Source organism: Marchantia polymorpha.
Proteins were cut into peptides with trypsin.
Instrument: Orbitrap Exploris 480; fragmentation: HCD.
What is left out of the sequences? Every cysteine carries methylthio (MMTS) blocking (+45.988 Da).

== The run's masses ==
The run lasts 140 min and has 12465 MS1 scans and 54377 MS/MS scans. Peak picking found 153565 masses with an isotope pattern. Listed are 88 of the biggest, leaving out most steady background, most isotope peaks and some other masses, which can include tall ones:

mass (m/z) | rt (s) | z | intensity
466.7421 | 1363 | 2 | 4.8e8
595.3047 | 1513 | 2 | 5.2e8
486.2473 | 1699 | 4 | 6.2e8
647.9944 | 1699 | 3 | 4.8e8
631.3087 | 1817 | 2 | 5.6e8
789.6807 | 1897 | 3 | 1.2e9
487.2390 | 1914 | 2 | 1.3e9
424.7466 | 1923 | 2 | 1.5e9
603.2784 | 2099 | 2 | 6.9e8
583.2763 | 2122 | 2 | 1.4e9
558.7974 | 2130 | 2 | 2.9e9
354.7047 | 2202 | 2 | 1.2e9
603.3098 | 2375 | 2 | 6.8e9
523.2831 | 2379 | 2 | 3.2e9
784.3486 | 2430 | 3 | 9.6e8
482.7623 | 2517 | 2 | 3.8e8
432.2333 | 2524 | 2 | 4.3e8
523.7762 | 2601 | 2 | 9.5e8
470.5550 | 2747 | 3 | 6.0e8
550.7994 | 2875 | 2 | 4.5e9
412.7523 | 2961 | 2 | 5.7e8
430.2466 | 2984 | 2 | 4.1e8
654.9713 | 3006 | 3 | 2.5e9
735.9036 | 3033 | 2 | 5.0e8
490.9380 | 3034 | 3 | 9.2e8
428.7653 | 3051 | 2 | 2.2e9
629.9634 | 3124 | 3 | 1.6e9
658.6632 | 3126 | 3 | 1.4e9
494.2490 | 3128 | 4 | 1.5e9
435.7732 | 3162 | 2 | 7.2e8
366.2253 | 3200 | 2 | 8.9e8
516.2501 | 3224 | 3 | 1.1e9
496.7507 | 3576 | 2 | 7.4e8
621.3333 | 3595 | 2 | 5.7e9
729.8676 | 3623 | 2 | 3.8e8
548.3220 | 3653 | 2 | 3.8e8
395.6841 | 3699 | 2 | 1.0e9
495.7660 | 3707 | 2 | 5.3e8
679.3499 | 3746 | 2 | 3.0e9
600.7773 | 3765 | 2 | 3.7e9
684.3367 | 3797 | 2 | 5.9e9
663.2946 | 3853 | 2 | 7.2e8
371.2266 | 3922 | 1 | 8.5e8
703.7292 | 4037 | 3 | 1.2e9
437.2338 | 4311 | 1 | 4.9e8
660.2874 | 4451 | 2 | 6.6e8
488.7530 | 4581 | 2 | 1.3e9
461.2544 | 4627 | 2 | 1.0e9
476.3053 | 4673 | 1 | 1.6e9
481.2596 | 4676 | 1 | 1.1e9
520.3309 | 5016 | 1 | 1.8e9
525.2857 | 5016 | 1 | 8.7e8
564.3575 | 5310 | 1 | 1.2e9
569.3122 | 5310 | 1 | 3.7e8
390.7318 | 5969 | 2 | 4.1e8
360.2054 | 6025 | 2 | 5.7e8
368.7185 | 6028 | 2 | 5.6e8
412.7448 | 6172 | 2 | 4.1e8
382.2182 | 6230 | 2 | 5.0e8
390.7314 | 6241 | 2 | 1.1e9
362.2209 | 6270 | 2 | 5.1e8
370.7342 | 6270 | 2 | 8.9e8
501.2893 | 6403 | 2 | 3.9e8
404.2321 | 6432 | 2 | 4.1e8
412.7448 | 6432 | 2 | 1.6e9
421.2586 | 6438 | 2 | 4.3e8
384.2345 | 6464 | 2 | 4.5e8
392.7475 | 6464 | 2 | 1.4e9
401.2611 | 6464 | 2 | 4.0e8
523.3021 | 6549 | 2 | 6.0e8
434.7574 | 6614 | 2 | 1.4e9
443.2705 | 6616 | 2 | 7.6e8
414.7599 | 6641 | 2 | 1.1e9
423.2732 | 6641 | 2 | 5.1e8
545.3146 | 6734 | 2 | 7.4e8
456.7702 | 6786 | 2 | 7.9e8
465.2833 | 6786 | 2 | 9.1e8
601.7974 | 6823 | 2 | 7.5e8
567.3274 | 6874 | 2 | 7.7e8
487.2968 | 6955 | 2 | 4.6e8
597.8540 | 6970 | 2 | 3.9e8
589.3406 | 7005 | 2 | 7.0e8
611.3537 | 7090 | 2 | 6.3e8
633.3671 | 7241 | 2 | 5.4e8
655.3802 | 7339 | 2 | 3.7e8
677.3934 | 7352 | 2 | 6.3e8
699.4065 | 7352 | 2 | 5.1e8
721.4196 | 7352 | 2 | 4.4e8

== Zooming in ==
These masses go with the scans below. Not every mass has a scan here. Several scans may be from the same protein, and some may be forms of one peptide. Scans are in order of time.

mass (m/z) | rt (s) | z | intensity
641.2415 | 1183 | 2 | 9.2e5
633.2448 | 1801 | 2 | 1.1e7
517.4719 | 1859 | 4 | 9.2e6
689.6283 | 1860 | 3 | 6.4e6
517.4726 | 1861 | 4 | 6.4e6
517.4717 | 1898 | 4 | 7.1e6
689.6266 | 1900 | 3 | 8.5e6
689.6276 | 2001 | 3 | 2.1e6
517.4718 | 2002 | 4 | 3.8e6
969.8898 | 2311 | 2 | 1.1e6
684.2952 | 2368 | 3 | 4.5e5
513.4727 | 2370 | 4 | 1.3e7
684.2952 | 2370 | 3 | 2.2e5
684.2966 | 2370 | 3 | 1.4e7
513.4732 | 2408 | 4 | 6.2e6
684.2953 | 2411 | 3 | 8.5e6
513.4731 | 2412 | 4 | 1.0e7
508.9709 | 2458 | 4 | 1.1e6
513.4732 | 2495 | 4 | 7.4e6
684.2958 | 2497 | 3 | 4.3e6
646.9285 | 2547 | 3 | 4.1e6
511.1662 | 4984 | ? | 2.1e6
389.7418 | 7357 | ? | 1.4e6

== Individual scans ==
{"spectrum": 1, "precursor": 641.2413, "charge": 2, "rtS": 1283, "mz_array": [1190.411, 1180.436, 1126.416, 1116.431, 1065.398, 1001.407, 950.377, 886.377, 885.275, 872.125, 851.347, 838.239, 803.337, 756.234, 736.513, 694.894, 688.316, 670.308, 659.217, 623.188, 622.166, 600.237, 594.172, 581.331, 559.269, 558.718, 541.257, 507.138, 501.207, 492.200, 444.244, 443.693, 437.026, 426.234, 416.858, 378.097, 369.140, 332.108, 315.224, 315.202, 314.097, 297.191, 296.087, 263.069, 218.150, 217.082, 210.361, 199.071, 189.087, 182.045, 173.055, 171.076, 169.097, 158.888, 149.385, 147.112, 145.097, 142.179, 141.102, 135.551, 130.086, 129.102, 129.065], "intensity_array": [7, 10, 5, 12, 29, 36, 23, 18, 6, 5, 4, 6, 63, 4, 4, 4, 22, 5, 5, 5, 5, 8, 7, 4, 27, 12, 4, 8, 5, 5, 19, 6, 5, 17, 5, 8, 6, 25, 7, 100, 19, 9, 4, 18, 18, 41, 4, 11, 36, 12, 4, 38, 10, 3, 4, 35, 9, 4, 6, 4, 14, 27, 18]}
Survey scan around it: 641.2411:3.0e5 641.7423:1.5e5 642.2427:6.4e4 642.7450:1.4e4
Peaks accounted for: y(1)-H2O = 129.102 | y(1)-NH3 = 130.086 | internal PA-CO = 141.102 | y(1) = 147.112 | internal PA = 169.097 | a(2) = 189.087 | b(2)-H2O = 199.071 | b(2) = 217.082 | y(2) = 218.150 | internal DM[Oxidation] = 263.069 | y(3)-H2O = 297.191 | b(3)-H2O = 314.097 | y(3) = 315.202 | b(3) = 332.108 | internal DDM[Oxidation] = 378.097 | y(4)-H2O = 426.234 | y(4) = 444.244 | internal DM[Oxidation]DE = 507.138 | y(5)-H2O = 541.257 | y(5) = 559.269 | b(5) = 594.172 | b(6)-CH4SO = 659.217 | y(6)-H2O = 670.308 | y(6) = 688.316 | y(7) = 803.337 | b(7) = 838.239 | y(8)-CH4SO = 886.377 | y(8) = 950.377 | y(9)-CH4SO = 1001.407 | y(9) = 1065.398 | y(10)-CH4SO = 1116.431 | y(10) = 1180.436
Rank 1: TDDM[Oxidation]DEDEPAK
Confidence: near certain
Source protein: Nucleolar protein 56 (AXG93_2415s1090, A0A176VUP9)

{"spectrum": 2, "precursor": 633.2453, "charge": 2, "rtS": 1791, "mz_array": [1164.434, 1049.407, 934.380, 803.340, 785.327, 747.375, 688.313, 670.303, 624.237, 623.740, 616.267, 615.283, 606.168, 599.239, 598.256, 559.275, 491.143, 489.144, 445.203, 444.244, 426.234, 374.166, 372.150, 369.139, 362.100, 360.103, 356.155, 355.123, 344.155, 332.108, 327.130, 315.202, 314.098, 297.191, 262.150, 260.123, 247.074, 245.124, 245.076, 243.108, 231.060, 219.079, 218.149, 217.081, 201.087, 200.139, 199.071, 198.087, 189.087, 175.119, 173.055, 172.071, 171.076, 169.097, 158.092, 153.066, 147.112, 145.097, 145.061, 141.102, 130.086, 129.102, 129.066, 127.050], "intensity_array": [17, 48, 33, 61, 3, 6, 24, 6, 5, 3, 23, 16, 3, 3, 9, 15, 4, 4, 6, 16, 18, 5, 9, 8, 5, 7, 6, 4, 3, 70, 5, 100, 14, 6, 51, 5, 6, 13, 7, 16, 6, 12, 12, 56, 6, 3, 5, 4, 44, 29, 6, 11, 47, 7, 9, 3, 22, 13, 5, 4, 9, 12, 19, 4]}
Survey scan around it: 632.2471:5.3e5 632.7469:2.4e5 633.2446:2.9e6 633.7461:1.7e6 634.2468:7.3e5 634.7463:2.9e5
Relative to scan 1, the neutral mass is about 15.99 Da lighter. The peaks in common include scan 1's b(3), y(1), y(2), y(3), y(4), y(5), y(6) and y(7). Moved by the same mass: scan 1's y(8) to 934.380, y(9) to 1049.407, y(10) to 1164.434.
Peaks accounted for: y(1)-H2O = 129.102 | y(1)-NH3 = 130.086 | internal PA-CO = 141.102 | y(1) = 147.112 | internal PA = 169.097 | a(2) = 189.087 | b(2)-H2O = 199.071 | y(2)-H2O = 200.139 | b(2) = 217.081 | y(2) = 218.149 | internal DM-CO = 219.079 | internal DD = 231.060 | internal DE = 245.076 | internal DM = 247.074 | y(3)-H2O = 297.191 | b(3)-H2O = 314.098 | y(3) = 315.202 | b(3) = 332.108 | internal DED = 360.103 | internal DDM = 362.100 | y(4)-H2O = 426.234 | y(4) = 444.244 | internal DEDE = 489.144 | internal DMDE = 491.143 | y(5) = 559.275 | precursor-H2O++ = 624.237 | y(6)-H2O = 670.303 | y(6) = 688.313 | y(7)-H2O = 785.327 | y(7) = 803.340 | y(8) = 934.380 | y(9) = 1049.407 | y(10) = 1164.434
Rank 1: TDDMDEDEPAK
Confidence: near certain
Source protein: Nucleolar protein 56 (AXG93_2415s1090, A0A176VUP9)

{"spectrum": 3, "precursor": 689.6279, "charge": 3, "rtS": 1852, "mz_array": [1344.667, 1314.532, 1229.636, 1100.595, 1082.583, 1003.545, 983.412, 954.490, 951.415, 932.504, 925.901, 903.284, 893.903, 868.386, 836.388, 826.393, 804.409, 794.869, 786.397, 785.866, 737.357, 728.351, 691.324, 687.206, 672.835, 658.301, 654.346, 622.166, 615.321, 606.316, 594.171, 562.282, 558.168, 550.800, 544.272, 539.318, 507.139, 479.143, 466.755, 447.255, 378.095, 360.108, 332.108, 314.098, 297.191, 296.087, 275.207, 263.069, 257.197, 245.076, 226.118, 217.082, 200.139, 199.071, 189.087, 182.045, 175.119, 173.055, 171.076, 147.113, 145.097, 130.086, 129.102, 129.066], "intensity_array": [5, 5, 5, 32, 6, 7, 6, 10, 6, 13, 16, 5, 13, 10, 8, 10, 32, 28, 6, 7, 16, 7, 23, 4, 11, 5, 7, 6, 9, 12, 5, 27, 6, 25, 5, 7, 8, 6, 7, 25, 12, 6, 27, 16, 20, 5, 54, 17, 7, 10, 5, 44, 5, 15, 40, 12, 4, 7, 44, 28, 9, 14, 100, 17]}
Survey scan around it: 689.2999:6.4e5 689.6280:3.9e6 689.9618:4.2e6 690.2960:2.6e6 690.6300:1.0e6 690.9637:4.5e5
Compared with scan 1, this peptide measures about 785.39 Da heavier. Recurring here: scan 1's b(2), b(3), b(5) and y(1). Moved by the same mass: that scan's y(2) to 1003.545 (y(9) here), y(3) to 1100.595 (y(10) here), y(4) to 1229.636 (y(11) here), y(5) to 1344.667 (y(12) here).
Peaks accounted for: y(1)-H2O = 129.102 | y(1)-NH3 = 130.086 | y(1) = 147.113 | internal N[Deamidated]G = 173.055 | a(2) = 189.087 | b(2)-H2O = 199.071 | internal AK = 200.139 | b(2) = 217.082 | internal DE = 245.076 | y(2)-H2O = 257.197 | internal DM[Oxidation] = 263.069 | y(2) = 275.207 | internal PAK = 297.191 | b(3)-H2O = 314.098 | b(3) = 332.108 | internal DDM[Oxidation] = 378.095 | y(4) = 447.255 | y(8)++ = 466.755 | b(4) = 479.143 | internal DM[Oxidation]DE = 507.139 | internal PAKLE = 539.318 | y(5)-H2O = 544.272 | y(10)++ = 550.800 | y(5) = 562.282 | b(5) = 594.171 | y(11)-H2O++ = 606.316 | y(11)++ = 615.321 | internal PAKLEN[Deamidated] = 654.346 | y(12)++ = 672.835 | y(6) = 691.324 | y(13)-H2O++ = 728.351 | y(13)++ = 737.357 | y(14)-H2O++ = 785.866 | y(7)-H2O = 786.397 | y(14)++ = 794.869 | y(7) = 804.409 | y(15)-CH4SO++ = 836.388 | y(15)++ = 868.386 | y(16)-CH4SO++ = 893.903 | b(8)-CH4SO = 903.284 | y(16)++ = 925.901 | y(8) = 932.504 | y(17)-CH4SO++ = 951.415 | y(17)++ = 983.412 | y(9) = 1003.545 | y(10)-H2O = 1082.583 | y(10) = 1100.595 | y(11) = 1229.636 | y(12) = 1344.667
Rank 1: TDDM[Oxidation]DEDEPAKLEN[Deamidated]GDKK
Confidence: near certain
Source protein: Nucleolar protein 56 (AXG93_2415s1090, A0A176VUP9)

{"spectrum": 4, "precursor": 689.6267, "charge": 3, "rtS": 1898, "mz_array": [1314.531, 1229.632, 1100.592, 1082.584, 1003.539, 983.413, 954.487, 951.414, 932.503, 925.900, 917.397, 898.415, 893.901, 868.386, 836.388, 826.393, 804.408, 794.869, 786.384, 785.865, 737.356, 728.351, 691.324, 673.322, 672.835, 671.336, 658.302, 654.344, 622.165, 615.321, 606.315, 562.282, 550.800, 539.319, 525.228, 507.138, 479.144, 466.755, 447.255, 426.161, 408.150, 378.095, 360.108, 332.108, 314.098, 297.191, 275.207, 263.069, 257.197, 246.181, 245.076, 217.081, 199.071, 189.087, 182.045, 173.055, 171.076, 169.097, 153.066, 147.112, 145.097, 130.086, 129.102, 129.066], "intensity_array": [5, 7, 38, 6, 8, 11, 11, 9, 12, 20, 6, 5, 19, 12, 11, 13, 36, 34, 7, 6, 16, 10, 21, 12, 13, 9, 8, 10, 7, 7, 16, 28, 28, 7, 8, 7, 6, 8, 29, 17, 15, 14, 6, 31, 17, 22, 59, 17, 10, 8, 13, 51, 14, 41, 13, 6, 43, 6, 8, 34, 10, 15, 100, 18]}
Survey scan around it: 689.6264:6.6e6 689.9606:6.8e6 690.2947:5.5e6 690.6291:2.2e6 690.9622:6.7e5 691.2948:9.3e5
The same precursor as scan 3. Shared peaks include scan 3's y(11), y(11)++, y(12)++, y(13)++, y(14)++, y(15)++, y(16)++ and y(17)++.
Peaks accounted for: y(1)-H2O = 129.102 | y(1)-NH3 = 130.086 | y(1) = 147.112 | internal PA = 169.097 | internal N[Deamidated]G = 173.055 | a(2) = 189.087 | b(2)-H2O = 199.071 | b(2) = 217.081 | internal DE = 245.076 | y(2)-H2O = 257.197 | internal DM[Oxidation] = 263.069 | y(2) = 275.207 | internal PAK = 297.191 | b(3)-H2O = 314.098 | b(3) = 332.108 | internal DDM[Oxidation] = 378.095 | y(4) = 447.255 | y(8)++ = 466.755 | b(4) = 479.144 | internal DM[Oxidation]DE = 507.138 | internal PAKLE = 539.319 | y(10)++ = 550.800 | y(5) = 562.282 | y(11)-H2O++ = 606.315 | y(11)++ = 615.321 | internal PAKLEN[Deamidated] = 654.344 | y(12)++ = 672.835 | y(6) = 691.324 | y(13)-H2O++ = 728.351 | y(13)++ = 737.356 | y(14)-H2O++ = 785.865 | y(14)++ = 794.869 | y(7) = 804.408 | y(15)-CH4SO++ = 836.388 | y(15)++ = 868.386 | y(16)-CH4SO++ = 893.901 | y(16)++ = 925.900 | y(8) = 932.503 | y(17)-CH4SO++ = 951.414 | y(17)++ = 983.413 | y(9) = 1003.539 | y(10)-H2O = 1082.584 | y(10) = 1100.592 | y(11) = 1229.632
Rank 1: TDDM[Oxidation]DEDEPAKLEN[Deamidated]GDKK
Confidence: near certain
Source protein: Nucleolar protein 56 (AXG93_2415s1090, A0A176VUP9)

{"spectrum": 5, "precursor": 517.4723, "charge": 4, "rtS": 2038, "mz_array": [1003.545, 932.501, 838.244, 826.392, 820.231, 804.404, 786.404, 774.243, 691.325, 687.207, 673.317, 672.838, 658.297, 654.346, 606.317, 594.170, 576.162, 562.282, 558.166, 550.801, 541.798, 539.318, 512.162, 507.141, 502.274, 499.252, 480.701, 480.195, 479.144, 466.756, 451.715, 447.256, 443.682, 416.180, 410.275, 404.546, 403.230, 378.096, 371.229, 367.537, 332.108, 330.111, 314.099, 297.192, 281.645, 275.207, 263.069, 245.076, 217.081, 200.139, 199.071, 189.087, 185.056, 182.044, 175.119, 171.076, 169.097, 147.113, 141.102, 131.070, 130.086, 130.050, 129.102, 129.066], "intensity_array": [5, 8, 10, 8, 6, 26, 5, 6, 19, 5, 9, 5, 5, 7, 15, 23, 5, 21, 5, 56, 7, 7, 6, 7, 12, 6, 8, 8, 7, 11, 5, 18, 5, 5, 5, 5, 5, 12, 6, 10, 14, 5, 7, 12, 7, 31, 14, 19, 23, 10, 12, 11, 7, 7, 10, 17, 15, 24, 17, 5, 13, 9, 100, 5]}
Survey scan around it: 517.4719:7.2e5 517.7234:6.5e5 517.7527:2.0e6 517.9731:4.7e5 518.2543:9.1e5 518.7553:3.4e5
Same neutral mass as scan 3, in a different charge state, but 3 min later. The peaks in common include that scan's y(5), y(6), y(7), y(8), y(8)++, y(9), y(10)++ and y(12)++.
Peaks accounted for: y(1)-H2O = 129.102 | y(1)-NH3 = 130.086 | internal PA-CO = 141.102 | y(1) = 147.113 | internal PA = 169.097 | a(2) = 189.087 | b(2)-H2O = 199.071 | internal AK = 200.139 | b(2) = 217.081 | internal DE = 245.076 | internal DM[Oxidation] = 263.069 | y(2) = 275.207 | y(5)++ = 281.645 | internal PAK = 297.192 | b(3)-H2O = 314.099 | b(3) = 332.108 | y(10)+++ = 367.537 | internal KLE = 371.229 | internal DDM[Oxidation] = 378.096 | internal PAKL = 410.275 | internal N[Deamidated]GDK = 416.180 | y(4) = 447.256 | y(8)++ = 466.756 | b(4) = 479.144 | y(9)++ = 502.274 | internal DM[Oxidation]DE = 507.141 | internal PAKLE = 539.318 | y(10)-H2O++ = 541.798 | y(10)++ = 550.801 | y(5) = 562.282 | b(5)-H2O = 576.162 | b(5) = 594.170 | y(11)-H2O++ = 606.317 | internal PAKLEN[Deamidated] = 654.346 | y(12)++ = 672.838 | y(6)-H2O = 673.317 | y(6) = 691.325 | b(7)-CH4SO = 774.243 | y(7)-H2O = 786.404 | y(7) = 804.404 | b(7)-H2O = 820.231 | b(7) = 838.244 | y(8) = 932.501 | y(9) = 1003.545
Rank 1: TDDM[Oxidation]DEDEPAKLEN[Deamidated]GDKK
Confidence: near certain
Source protein: Nucleolar protein 56 (AXG93_2415s1090, A0A176VUP9)

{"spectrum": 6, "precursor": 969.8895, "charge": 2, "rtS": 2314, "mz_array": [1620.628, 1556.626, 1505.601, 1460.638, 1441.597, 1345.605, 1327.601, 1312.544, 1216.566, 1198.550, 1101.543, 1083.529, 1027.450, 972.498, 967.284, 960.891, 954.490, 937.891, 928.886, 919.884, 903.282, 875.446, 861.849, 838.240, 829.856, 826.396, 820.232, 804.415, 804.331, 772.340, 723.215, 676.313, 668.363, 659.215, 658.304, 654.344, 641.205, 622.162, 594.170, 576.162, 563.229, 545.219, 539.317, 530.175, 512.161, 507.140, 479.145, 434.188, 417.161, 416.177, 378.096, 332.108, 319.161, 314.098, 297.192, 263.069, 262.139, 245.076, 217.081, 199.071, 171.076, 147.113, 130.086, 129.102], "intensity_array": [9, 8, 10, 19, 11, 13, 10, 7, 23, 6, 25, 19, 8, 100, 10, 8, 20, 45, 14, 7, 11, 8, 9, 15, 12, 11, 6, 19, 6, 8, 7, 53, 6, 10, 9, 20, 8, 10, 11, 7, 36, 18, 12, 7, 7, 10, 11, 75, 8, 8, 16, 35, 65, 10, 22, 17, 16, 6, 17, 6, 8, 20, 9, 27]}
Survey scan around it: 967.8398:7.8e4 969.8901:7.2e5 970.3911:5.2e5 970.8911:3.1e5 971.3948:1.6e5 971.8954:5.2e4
Relative to scan 4, this peptide measures about 128.09 Da lighter. The peaks in common include that scan's b(2), b(3), b(4) and y(1). Shifted by that mass: scan 4's y(4) to 319.161 (y(3) here), y(5) to 434.188 (y(4) here), y(6) to 563.229 (y(5) here), y(7) to 676.313 (y(6) here), y(8) to 804.415 (y(7) here).
Peaks accounted for: y(1)-H2O = 129.102 | y(1)-NH3 = 130.086 | y(1) = 147.113 | b(2)-H2O = 199.071 | b(2) = 217.081 | internal DE = 245.076 | y(2) = 262.139 | internal DM[Oxidation] = 263.069 | internal PAK = 297.192 | b(3)-H2O = 314.098 | y(3) = 319.161 | b(3) = 332.108 | internal DDM[Oxidation] = 378.096 | y(4)-H2O = 416.177 | y(4)-NH3 = 417.161 | y(4) = 434.188 | b(4) = 479.145 | internal DM[Oxidation]DE = 507.140 | b(5)-CH4SO = 530.175 | internal PAKLE = 539.317 | y(5)-H2O = 545.219 | y(5) = 563.229 | b(5)-H2O = 576.162 | b(5) = 594.170 | internal PAKLEN[Deamidated] = 654.344 | y(6)-H2O = 658.304 | b(6)-CH4SO = 659.215 | y(6) = 676.313 | b(6) = 723.215 | y(7) = 804.415 | b(7)-H2O = 820.232 | y(15)-CH4SO++ = 829.856 | b(7) = 838.240 | y(15)++ = 861.849 | y(8) = 875.446 | b(8)-CH4SO = 903.282 | precursor-CH4SO++ = 937.891 | y(9)-H2O = 954.490 | precursor-H2O++ = 960.891 | b(8) = 967.284 | y(9) = 972.498 | y(10)-H2O = 1083.529 | y(10) = 1101.543 | y(11)-H2O = 1198.550 | y(11) = 1216.566 | b(12)-CH4SO = 1312.544 | y(12)-H2O = 1327.601 | y(12) = 1345.605 | b(13)-CH4SO = 1441.597 | y(13) = 1460.638 | b(13) = 1505.601 | b(14)-CH4SO = 1556.626 | b(14) = 1620.628
Rank 1: TDDM[Oxidation]DEDEPAKLEN[Deamidated]GDK
Confidence: near certain
Source protein: Nucleolar protein 56 (AXG93_2415s1090, A0A176VUP9)

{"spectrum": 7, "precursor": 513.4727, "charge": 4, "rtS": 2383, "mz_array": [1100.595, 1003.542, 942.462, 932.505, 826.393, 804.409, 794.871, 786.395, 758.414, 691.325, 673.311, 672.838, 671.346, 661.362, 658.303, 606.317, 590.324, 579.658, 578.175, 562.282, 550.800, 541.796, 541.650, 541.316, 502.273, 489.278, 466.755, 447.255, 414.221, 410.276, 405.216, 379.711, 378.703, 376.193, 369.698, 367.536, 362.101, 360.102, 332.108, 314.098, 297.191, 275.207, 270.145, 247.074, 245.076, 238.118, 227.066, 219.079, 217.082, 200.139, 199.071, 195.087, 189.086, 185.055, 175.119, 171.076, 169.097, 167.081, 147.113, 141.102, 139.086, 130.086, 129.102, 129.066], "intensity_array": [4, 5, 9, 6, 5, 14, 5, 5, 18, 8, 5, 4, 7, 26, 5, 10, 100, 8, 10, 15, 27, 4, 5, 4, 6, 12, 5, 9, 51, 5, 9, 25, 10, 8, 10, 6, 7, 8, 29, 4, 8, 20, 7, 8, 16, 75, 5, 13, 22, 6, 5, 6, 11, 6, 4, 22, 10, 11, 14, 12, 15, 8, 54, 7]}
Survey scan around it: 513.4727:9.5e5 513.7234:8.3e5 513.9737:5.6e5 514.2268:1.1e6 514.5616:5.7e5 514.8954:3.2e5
Against scan 4, this peptide measures about 16.00 Da lighter. The peaks in common include that scan's y(7), y(8), y(8)++, y(9), y(10), y(10)++, y(12)++ and y(14)++.
Peaks accounted for: y(1)-H2O = 129.102 | y(1)-NH3 = 130.086 | y(1) = 147.113 | a(2) = 189.086 | b(2)-H2O = 199.071 | b(2) = 217.082 | y(2) = 275.207 | internal PAK = 297.191 | b(3)-H2O = 314.098 | b(3) = 332.108 | internal DED = 360.102 | internal DDM = 362.101 | y(10)+++ = 367.536 | internal PAKL = 410.276 | y(4) = 447.255 | y(8)++ = 466.755 | y(9)++ = 502.273 | y(10)-H2O++ = 541.796 | y(10)++ = 550.800 | y(5) = 562.282 | b(5) = 578.175 | y(11)-H2O++ = 606.317 | y(12)++ = 672.838 | y(6)-H2O = 673.311 | y(6) = 691.325 | y(7)-H2O = 786.395 | y(14)++ = 794.871 | y(7) = 804.409 | y(8) = 932.505 | y(9) = 1003.542 | y(10) = 1100.595
Rank 1: TDDMDEDEPAKLEN[Deamidated]GDKK
Confidence: near certain
Source protein: Nucleolar protein 56 (AXG93_2415s1090, A0A176VUP9)

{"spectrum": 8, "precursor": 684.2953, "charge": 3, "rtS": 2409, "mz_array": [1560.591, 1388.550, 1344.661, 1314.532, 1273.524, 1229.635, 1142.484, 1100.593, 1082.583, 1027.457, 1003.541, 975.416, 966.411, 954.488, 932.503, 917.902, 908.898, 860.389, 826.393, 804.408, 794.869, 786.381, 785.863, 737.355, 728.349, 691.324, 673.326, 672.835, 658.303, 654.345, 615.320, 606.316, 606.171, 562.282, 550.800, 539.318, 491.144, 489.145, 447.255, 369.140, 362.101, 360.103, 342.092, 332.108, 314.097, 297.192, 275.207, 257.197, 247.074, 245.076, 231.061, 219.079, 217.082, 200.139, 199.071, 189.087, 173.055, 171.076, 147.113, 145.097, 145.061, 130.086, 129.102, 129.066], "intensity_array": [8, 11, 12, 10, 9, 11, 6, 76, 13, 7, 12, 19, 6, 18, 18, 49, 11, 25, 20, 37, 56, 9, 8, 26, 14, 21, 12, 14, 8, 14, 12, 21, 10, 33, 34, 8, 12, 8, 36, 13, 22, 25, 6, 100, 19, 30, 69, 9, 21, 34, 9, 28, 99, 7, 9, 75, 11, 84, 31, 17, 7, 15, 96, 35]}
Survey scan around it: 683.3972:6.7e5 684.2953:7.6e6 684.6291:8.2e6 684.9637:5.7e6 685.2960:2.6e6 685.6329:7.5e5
The same neutral mass as scan 7, in a different charge state and at about the same time. The peaks in common include that scan's y(6), y(7), y(8), y(9), y(10), y(10)++, y(12)++ and y(14)++.
Peaks accounted for: y(1)-H2O = 129.102 | y(1)-NH3 = 130.086 | internal N[Deamidated]G-CO = 145.061 | y(1) = 147.113 | internal N[Deamidated]G = 173.055 | a(2) = 189.087 | b(2)-H2O = 199.071 | internal AK = 200.139 | b(2) = 217.082 | internal DM-CO = 219.079 | internal DD = 231.061 | internal DE = 245.076 | internal DM = 247.074 | y(2)-H2O = 257.197 | y(2) = 275.207 | internal PAK = 297.192 | b(3)-H2O = 314.097 | b(3) = 332.108 | internal DED-H2O = 342.092 | internal DED = 360.103 | internal DDM = 362.101 | y(4) = 447.255 | internal DEDE = 489.145 | internal DMDE = 491.144 | internal PAKLE = 539.318 | y(10)++ = 550.800 | y(5) = 562.282 | y(11)-H2O++ = 606.316 | y(11)++ = 615.320 | internal PAKLEN[Deamidated] = 654.345 | y(12)++ = 672.835 | y(6) = 691.324 | y(13)-H2O++ = 728.349 | y(13)++ = 737.355 | y(14)-H2O++ = 785.863 | y(14)++ = 794.869 | y(7) = 804.408 | y(15)++ = 860.389 | y(16)-H2O++ = 908.898 | y(16)++ = 917.902 | y(8) = 932.503 | y(17)-H2O++ = 966.411 | y(17)++ = 975.416 | y(9) = 1003.541 | y(10)-H2O = 1082.583 | y(10) = 1100.593 | y(11) = 1229.635 | y(12) = 1344.661
Rank 1: TDDMDEDEPAKLEN[Deamidated]GDKK
Confidence: near certain
Source protein: Nucleolar protein 56 (AXG93_2415s1090, A0A176VUP9)

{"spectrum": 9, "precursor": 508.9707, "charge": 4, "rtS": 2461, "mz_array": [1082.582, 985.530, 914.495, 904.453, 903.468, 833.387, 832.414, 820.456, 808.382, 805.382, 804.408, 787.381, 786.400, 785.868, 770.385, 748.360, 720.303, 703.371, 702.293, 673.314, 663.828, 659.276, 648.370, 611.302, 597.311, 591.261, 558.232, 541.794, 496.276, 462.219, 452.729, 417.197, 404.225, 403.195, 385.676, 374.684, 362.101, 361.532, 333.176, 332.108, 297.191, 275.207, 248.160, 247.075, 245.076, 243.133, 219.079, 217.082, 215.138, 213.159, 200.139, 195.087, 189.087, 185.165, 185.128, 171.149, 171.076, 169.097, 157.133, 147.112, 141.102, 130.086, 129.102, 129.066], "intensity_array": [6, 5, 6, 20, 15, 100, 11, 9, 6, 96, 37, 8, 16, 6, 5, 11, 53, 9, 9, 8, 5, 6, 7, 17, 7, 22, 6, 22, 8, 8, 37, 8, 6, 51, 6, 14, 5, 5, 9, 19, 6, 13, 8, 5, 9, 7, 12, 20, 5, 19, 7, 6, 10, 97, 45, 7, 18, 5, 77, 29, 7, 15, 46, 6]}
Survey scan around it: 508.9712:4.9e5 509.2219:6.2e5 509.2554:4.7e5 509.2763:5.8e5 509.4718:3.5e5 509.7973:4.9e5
Compared with scan 7, the neutral mass is about 18.01 Da lighter. Shared peaks include scan 7's b(2), b(3), y(1) and y(2). Shifted by that mass: that scan's y(6) to 673.314, y(7) to 786.400, y(8) to 914.495, y(9) to 985.530, y(10) to 1082.582.
Peaks accounted for: y(1)-H2O = 129.102 | y(1)-NH3 = 130.086 | y(1) = 147.112 | a(2) = 189.087 | b(2) = 217.082 | y(2) = 275.207 | b(3) = 332.108 | y(10)+++ = 361.532 | y(10)++ = 541.794 | y(11)-H2O++ = 597.311 | y(12)++ = 663.828 | y(6) = 673.314 | y(14)++ = 785.868 | y(7) = 786.400 | y(8) = 914.495 | y(9) = 985.530 | y(10) = 1082.582
Rank 1: TDDMDEDEPAKLEN[Ammonia-loss]GDKK
Confidence: likely
Source protein: Nucleolar protein 56 (AXG93_2415s1090, A0A176VUP9), if the peptide is right

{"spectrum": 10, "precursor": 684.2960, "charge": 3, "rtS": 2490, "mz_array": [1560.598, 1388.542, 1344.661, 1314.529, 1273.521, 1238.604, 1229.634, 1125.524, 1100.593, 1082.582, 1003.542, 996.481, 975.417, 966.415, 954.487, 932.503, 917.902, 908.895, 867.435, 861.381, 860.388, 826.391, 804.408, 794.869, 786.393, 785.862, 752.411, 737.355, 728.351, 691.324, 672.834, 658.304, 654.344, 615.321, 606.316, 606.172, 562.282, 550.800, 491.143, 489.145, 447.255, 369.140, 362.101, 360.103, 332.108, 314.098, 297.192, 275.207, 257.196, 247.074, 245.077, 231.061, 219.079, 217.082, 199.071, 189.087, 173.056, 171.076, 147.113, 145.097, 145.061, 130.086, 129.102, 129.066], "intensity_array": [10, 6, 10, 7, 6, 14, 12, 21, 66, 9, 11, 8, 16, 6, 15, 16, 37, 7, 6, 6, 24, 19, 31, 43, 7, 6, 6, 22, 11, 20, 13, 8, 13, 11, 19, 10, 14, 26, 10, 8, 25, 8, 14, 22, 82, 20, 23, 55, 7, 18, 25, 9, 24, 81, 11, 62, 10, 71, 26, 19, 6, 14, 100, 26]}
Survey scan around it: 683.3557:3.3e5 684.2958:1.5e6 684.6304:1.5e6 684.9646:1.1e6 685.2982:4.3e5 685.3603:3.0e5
The same precursor as scan 8. Shared peaks include that scan's y(11)++, y(12), y(12)++, y(13)++, y(14)++, y(15)++, y(16)++ and y(17)++.
Peaks accounted for: y(1)-H2O = 129.102 | y(1)-NH3 = 130.086 | internal N[Deamidated]G-CO = 145.061 | y(1) = 147.113 | internal N[Deamidated]G = 173.056 | a(2) = 189.087 | b(2)-H2O = 199.071 | b(2) = 217.082 | internal DM-CO = 219.079 | internal DD = 231.061 | internal DE = 245.077 | internal DM = 247.074 | y(2)-H2O = 257.196 | y(2) = 275.207 | internal PAK = 297.192 | b(3)-H2O = 314.098 | b(3) = 332.108 | internal DED = 360.103 | internal DDM = 362.101 | y(4) = 447.255 | internal DEDE = 489.145 | internal DMDE = 491.143 | y(10)++ = 550.800 | y(5) = 562.282 | y(11)-H2O++ = 606.316 | y(11)++ = 615.321 | internal PAKLEN[Deamidated] = 654.344 | y(12)++ = 672.834 | y(6) = 691.324 | y(13)-H2O++ = 728.351 | y(13)++ = 737.355 | y(14)-H2O++ = 785.862 | y(7)-H2O = 786.393 | y(14)++ = 794.869 | y(7) = 804.408 | y(15)++ = 860.388 | y(16)-H2O++ = 908.895 | y(16)++ = 917.902 | y(8) = 932.503 | y(17)-H2O++ = 966.415 | y(17)++ = 975.417 | y(9) = 1003.542 | y(10)-H2O = 1082.582 | y(10) = 1100.593 | y(11) = 1229.634 | y(12) = 1344.661
Rank 1: TDDMDEDEPAKLEN[Deamidated]GDKK
Confidence: near certain
Source protein: Nucleolar protein 56 (AXG93_2415s1090, A0A176VUP9)

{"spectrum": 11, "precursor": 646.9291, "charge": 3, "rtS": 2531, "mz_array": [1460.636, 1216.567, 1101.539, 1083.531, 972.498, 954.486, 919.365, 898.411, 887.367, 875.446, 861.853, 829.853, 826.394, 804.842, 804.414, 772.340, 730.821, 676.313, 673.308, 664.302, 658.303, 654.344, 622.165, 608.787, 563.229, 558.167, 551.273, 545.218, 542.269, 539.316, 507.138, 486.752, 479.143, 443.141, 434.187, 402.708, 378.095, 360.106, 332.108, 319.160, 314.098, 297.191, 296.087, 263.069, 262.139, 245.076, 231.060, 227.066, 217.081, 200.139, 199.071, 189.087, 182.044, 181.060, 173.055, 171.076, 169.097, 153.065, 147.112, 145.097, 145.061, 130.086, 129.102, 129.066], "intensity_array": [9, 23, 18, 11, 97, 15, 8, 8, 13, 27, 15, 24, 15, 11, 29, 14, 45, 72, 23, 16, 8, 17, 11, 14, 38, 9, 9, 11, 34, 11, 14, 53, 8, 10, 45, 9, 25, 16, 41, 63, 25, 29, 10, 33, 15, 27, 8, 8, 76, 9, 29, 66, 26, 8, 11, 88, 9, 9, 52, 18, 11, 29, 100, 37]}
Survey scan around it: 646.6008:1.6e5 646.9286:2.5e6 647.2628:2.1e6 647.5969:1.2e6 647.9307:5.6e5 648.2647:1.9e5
The same neutral mass as scan 6, in a different charge state, but 4 min later. Recurring here: scan 6's y(6), y(7), y(8), y(9), y(10), y(11), y(13) and y(15)++.
Peaks accounted for: y(1)-H2O = 129.102 | y(1)-NH3 = 130.086 | internal N[Deamidated]G-CO = 145.061 | y(1) = 147.112 | internal PA = 169.097 | internal N[Deamidated]G = 173.055 | a(2) = 189.087 | b(2)-H2O = 199.071 | internal AK = 200.139 | b(2) = 217.081 | internal DE-H2O = 227.066 | internal DD = 231.060 | internal DE = 245.076 | y(2) = 262.139 | internal DM[Oxidation] = 263.069 | internal PAK = 297.191 | b(3)-H2O = 314.098 | y(3) = 319.160 | b(3) = 332.108 | internal DDM[Oxidation] = 378.095 | y(7)++ = 402.708 | y(4) = 434.187 | b(4) = 479.143 | y(9)++ = 486.752 | internal DM[Oxidation]DE = 507.138 | internal PAKLE = 539.316 | y(10)-H2O++ = 542.269 | y(5)-H2O = 545.218 | y(10)++ = 551.273 | y(5) = 563.229 | y(11)++ = 608.787 | internal PAKLEN[Deamidated] = 654.344 | y(6)-H2O = 658.303 | y(12)-H2O++ = 664.302 | y(12)++ = 673.308 | y(6) = 676.313 | y(13)++ = 730.821 | y(7) = 804.414 | y(15)-CH4SO++ = 829.853 | y(15)++ = 861.853 | y(8) = 875.446 | y(16)-CH4SO++ = 887.367 | y(16)++ = 919.365 | y(9)-H2O = 954.486 | y(9) = 972.498 | y(10)-H2O = 1083.531 | y(10) = 1101.539 | y(11) = 1216.567 | y(13) = 1460.636
Rank 1: TDDM[Oxidation]DEDEPAKLEN[Deamidated]GDK
Confidence: near certain
Source protein: Nucleolar protein 56 (AXG93_2415s1090, A0A176VUP9)

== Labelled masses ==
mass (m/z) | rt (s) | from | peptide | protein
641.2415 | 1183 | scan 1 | TDDM[Oxidation]DEDEPAK | Nucleolar protein 56 (A0A176VUP9)
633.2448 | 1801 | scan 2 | TDDMDEDEPAK | Nucleolar protein 56 (A0A176VUP9)
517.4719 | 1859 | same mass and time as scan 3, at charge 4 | TDDM[Oxidation]DEDEPAKLEN[Deamidated]GDKK | Nucleolar protein 56 (A0A176VUP9)
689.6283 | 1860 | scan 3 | TDDM[Oxidation]DEDEPAKLEN[Deamidated]GDKK | Nucleolar protein 56 (A0A176VUP9)
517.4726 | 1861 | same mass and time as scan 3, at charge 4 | TDDM[Oxidation]DEDEPAKLEN[Deamidated]GDKK | Nucleolar protein 56 (A0A176VUP9)
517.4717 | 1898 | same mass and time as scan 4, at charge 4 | TDDM[Oxidation]DEDEPAKLEN[Deamidated]GDKK | Nucleolar protein 56 (A0A176VUP9)
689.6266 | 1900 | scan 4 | TDDM[Oxidation]DEDEPAKLEN[Deamidated]GDKK | Nucleolar protein 56 (A0A176VUP9)
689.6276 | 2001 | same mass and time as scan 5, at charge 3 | TDDM[Oxidation]DEDEPAKLEN[Deamidated]GDKK | Nucleolar protein 56 (A0A176VUP9)
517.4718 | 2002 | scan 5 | TDDM[Oxidation]DEDEPAKLEN[Deamidated]GDKK | Nucleolar protein 56 (A0A176VUP9)
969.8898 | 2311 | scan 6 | TDDM[Oxidation]DEDEPAKLEN[Deamidated]GDK | Nucleolar protein 56 (A0A176VUP9)
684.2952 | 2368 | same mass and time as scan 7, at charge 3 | TDDMDEDEPAKLEN[Deamidated]GDKK | Nucleolar protein 56 (A0A176VUP9)
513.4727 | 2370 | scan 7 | TDDMDEDEPAKLEN[Deamidated]GDKK | Nucleolar protein 56 (A0A176VUP9)
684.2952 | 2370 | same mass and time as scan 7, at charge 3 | TDDMDEDEPAKLEN[Deamidated]GDKK | Nucleolar protein 56 (A0A176VUP9)
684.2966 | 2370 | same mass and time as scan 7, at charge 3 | TDDMDEDEPAKLEN[Deamidated]GDKK | Nucleolar protein 56 (A0A176VUP9)
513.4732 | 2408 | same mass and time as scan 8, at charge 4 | TDDMDEDEPAKLEN[Deamidated]GDKK | Nucleolar protein 56 (A0A176VUP9)
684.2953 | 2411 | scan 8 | TDDMDEDEPAKLEN[Deamidated]GDKK | Nucleolar protein 56 (A0A176VUP9)
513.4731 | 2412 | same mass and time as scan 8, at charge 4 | TDDMDEDEPAKLEN[Deamidated]GDKK | Nucleolar protein 56 (A0A176VUP9)
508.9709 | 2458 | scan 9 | TDDMDEDEPAKLEN[Ammonia-loss]GDKK (uncertain) | Nucleolar protein 56 (A0A176VUP9), if the peptide is right
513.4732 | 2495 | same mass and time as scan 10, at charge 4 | TDDMDEDEPAKLEN[Deamidated]GDKK | Nucleolar protein 56 (A0A176VUP9)
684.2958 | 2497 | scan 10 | TDDMDEDEPAKLEN[Deamidated]GDKK | Nucleolar protein 56 (A0A176VUP9)
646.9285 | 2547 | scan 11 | TDDM[Oxidation]DEDEPAKLEN[Deamidated]GDK | Nucleolar protein 56 (A0A176VUP9)
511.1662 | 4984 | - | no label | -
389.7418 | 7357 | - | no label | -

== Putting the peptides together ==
- Scans 1, 2, 3, 4, 5, 6, 7, 8, 10 and 11: 3 peptides of Nucleolar protein 56 (AXG93_2415s1090, A0A176VUP9). These scans cover residues 480-497 of its 618 residues. Scan 9 may belong here too.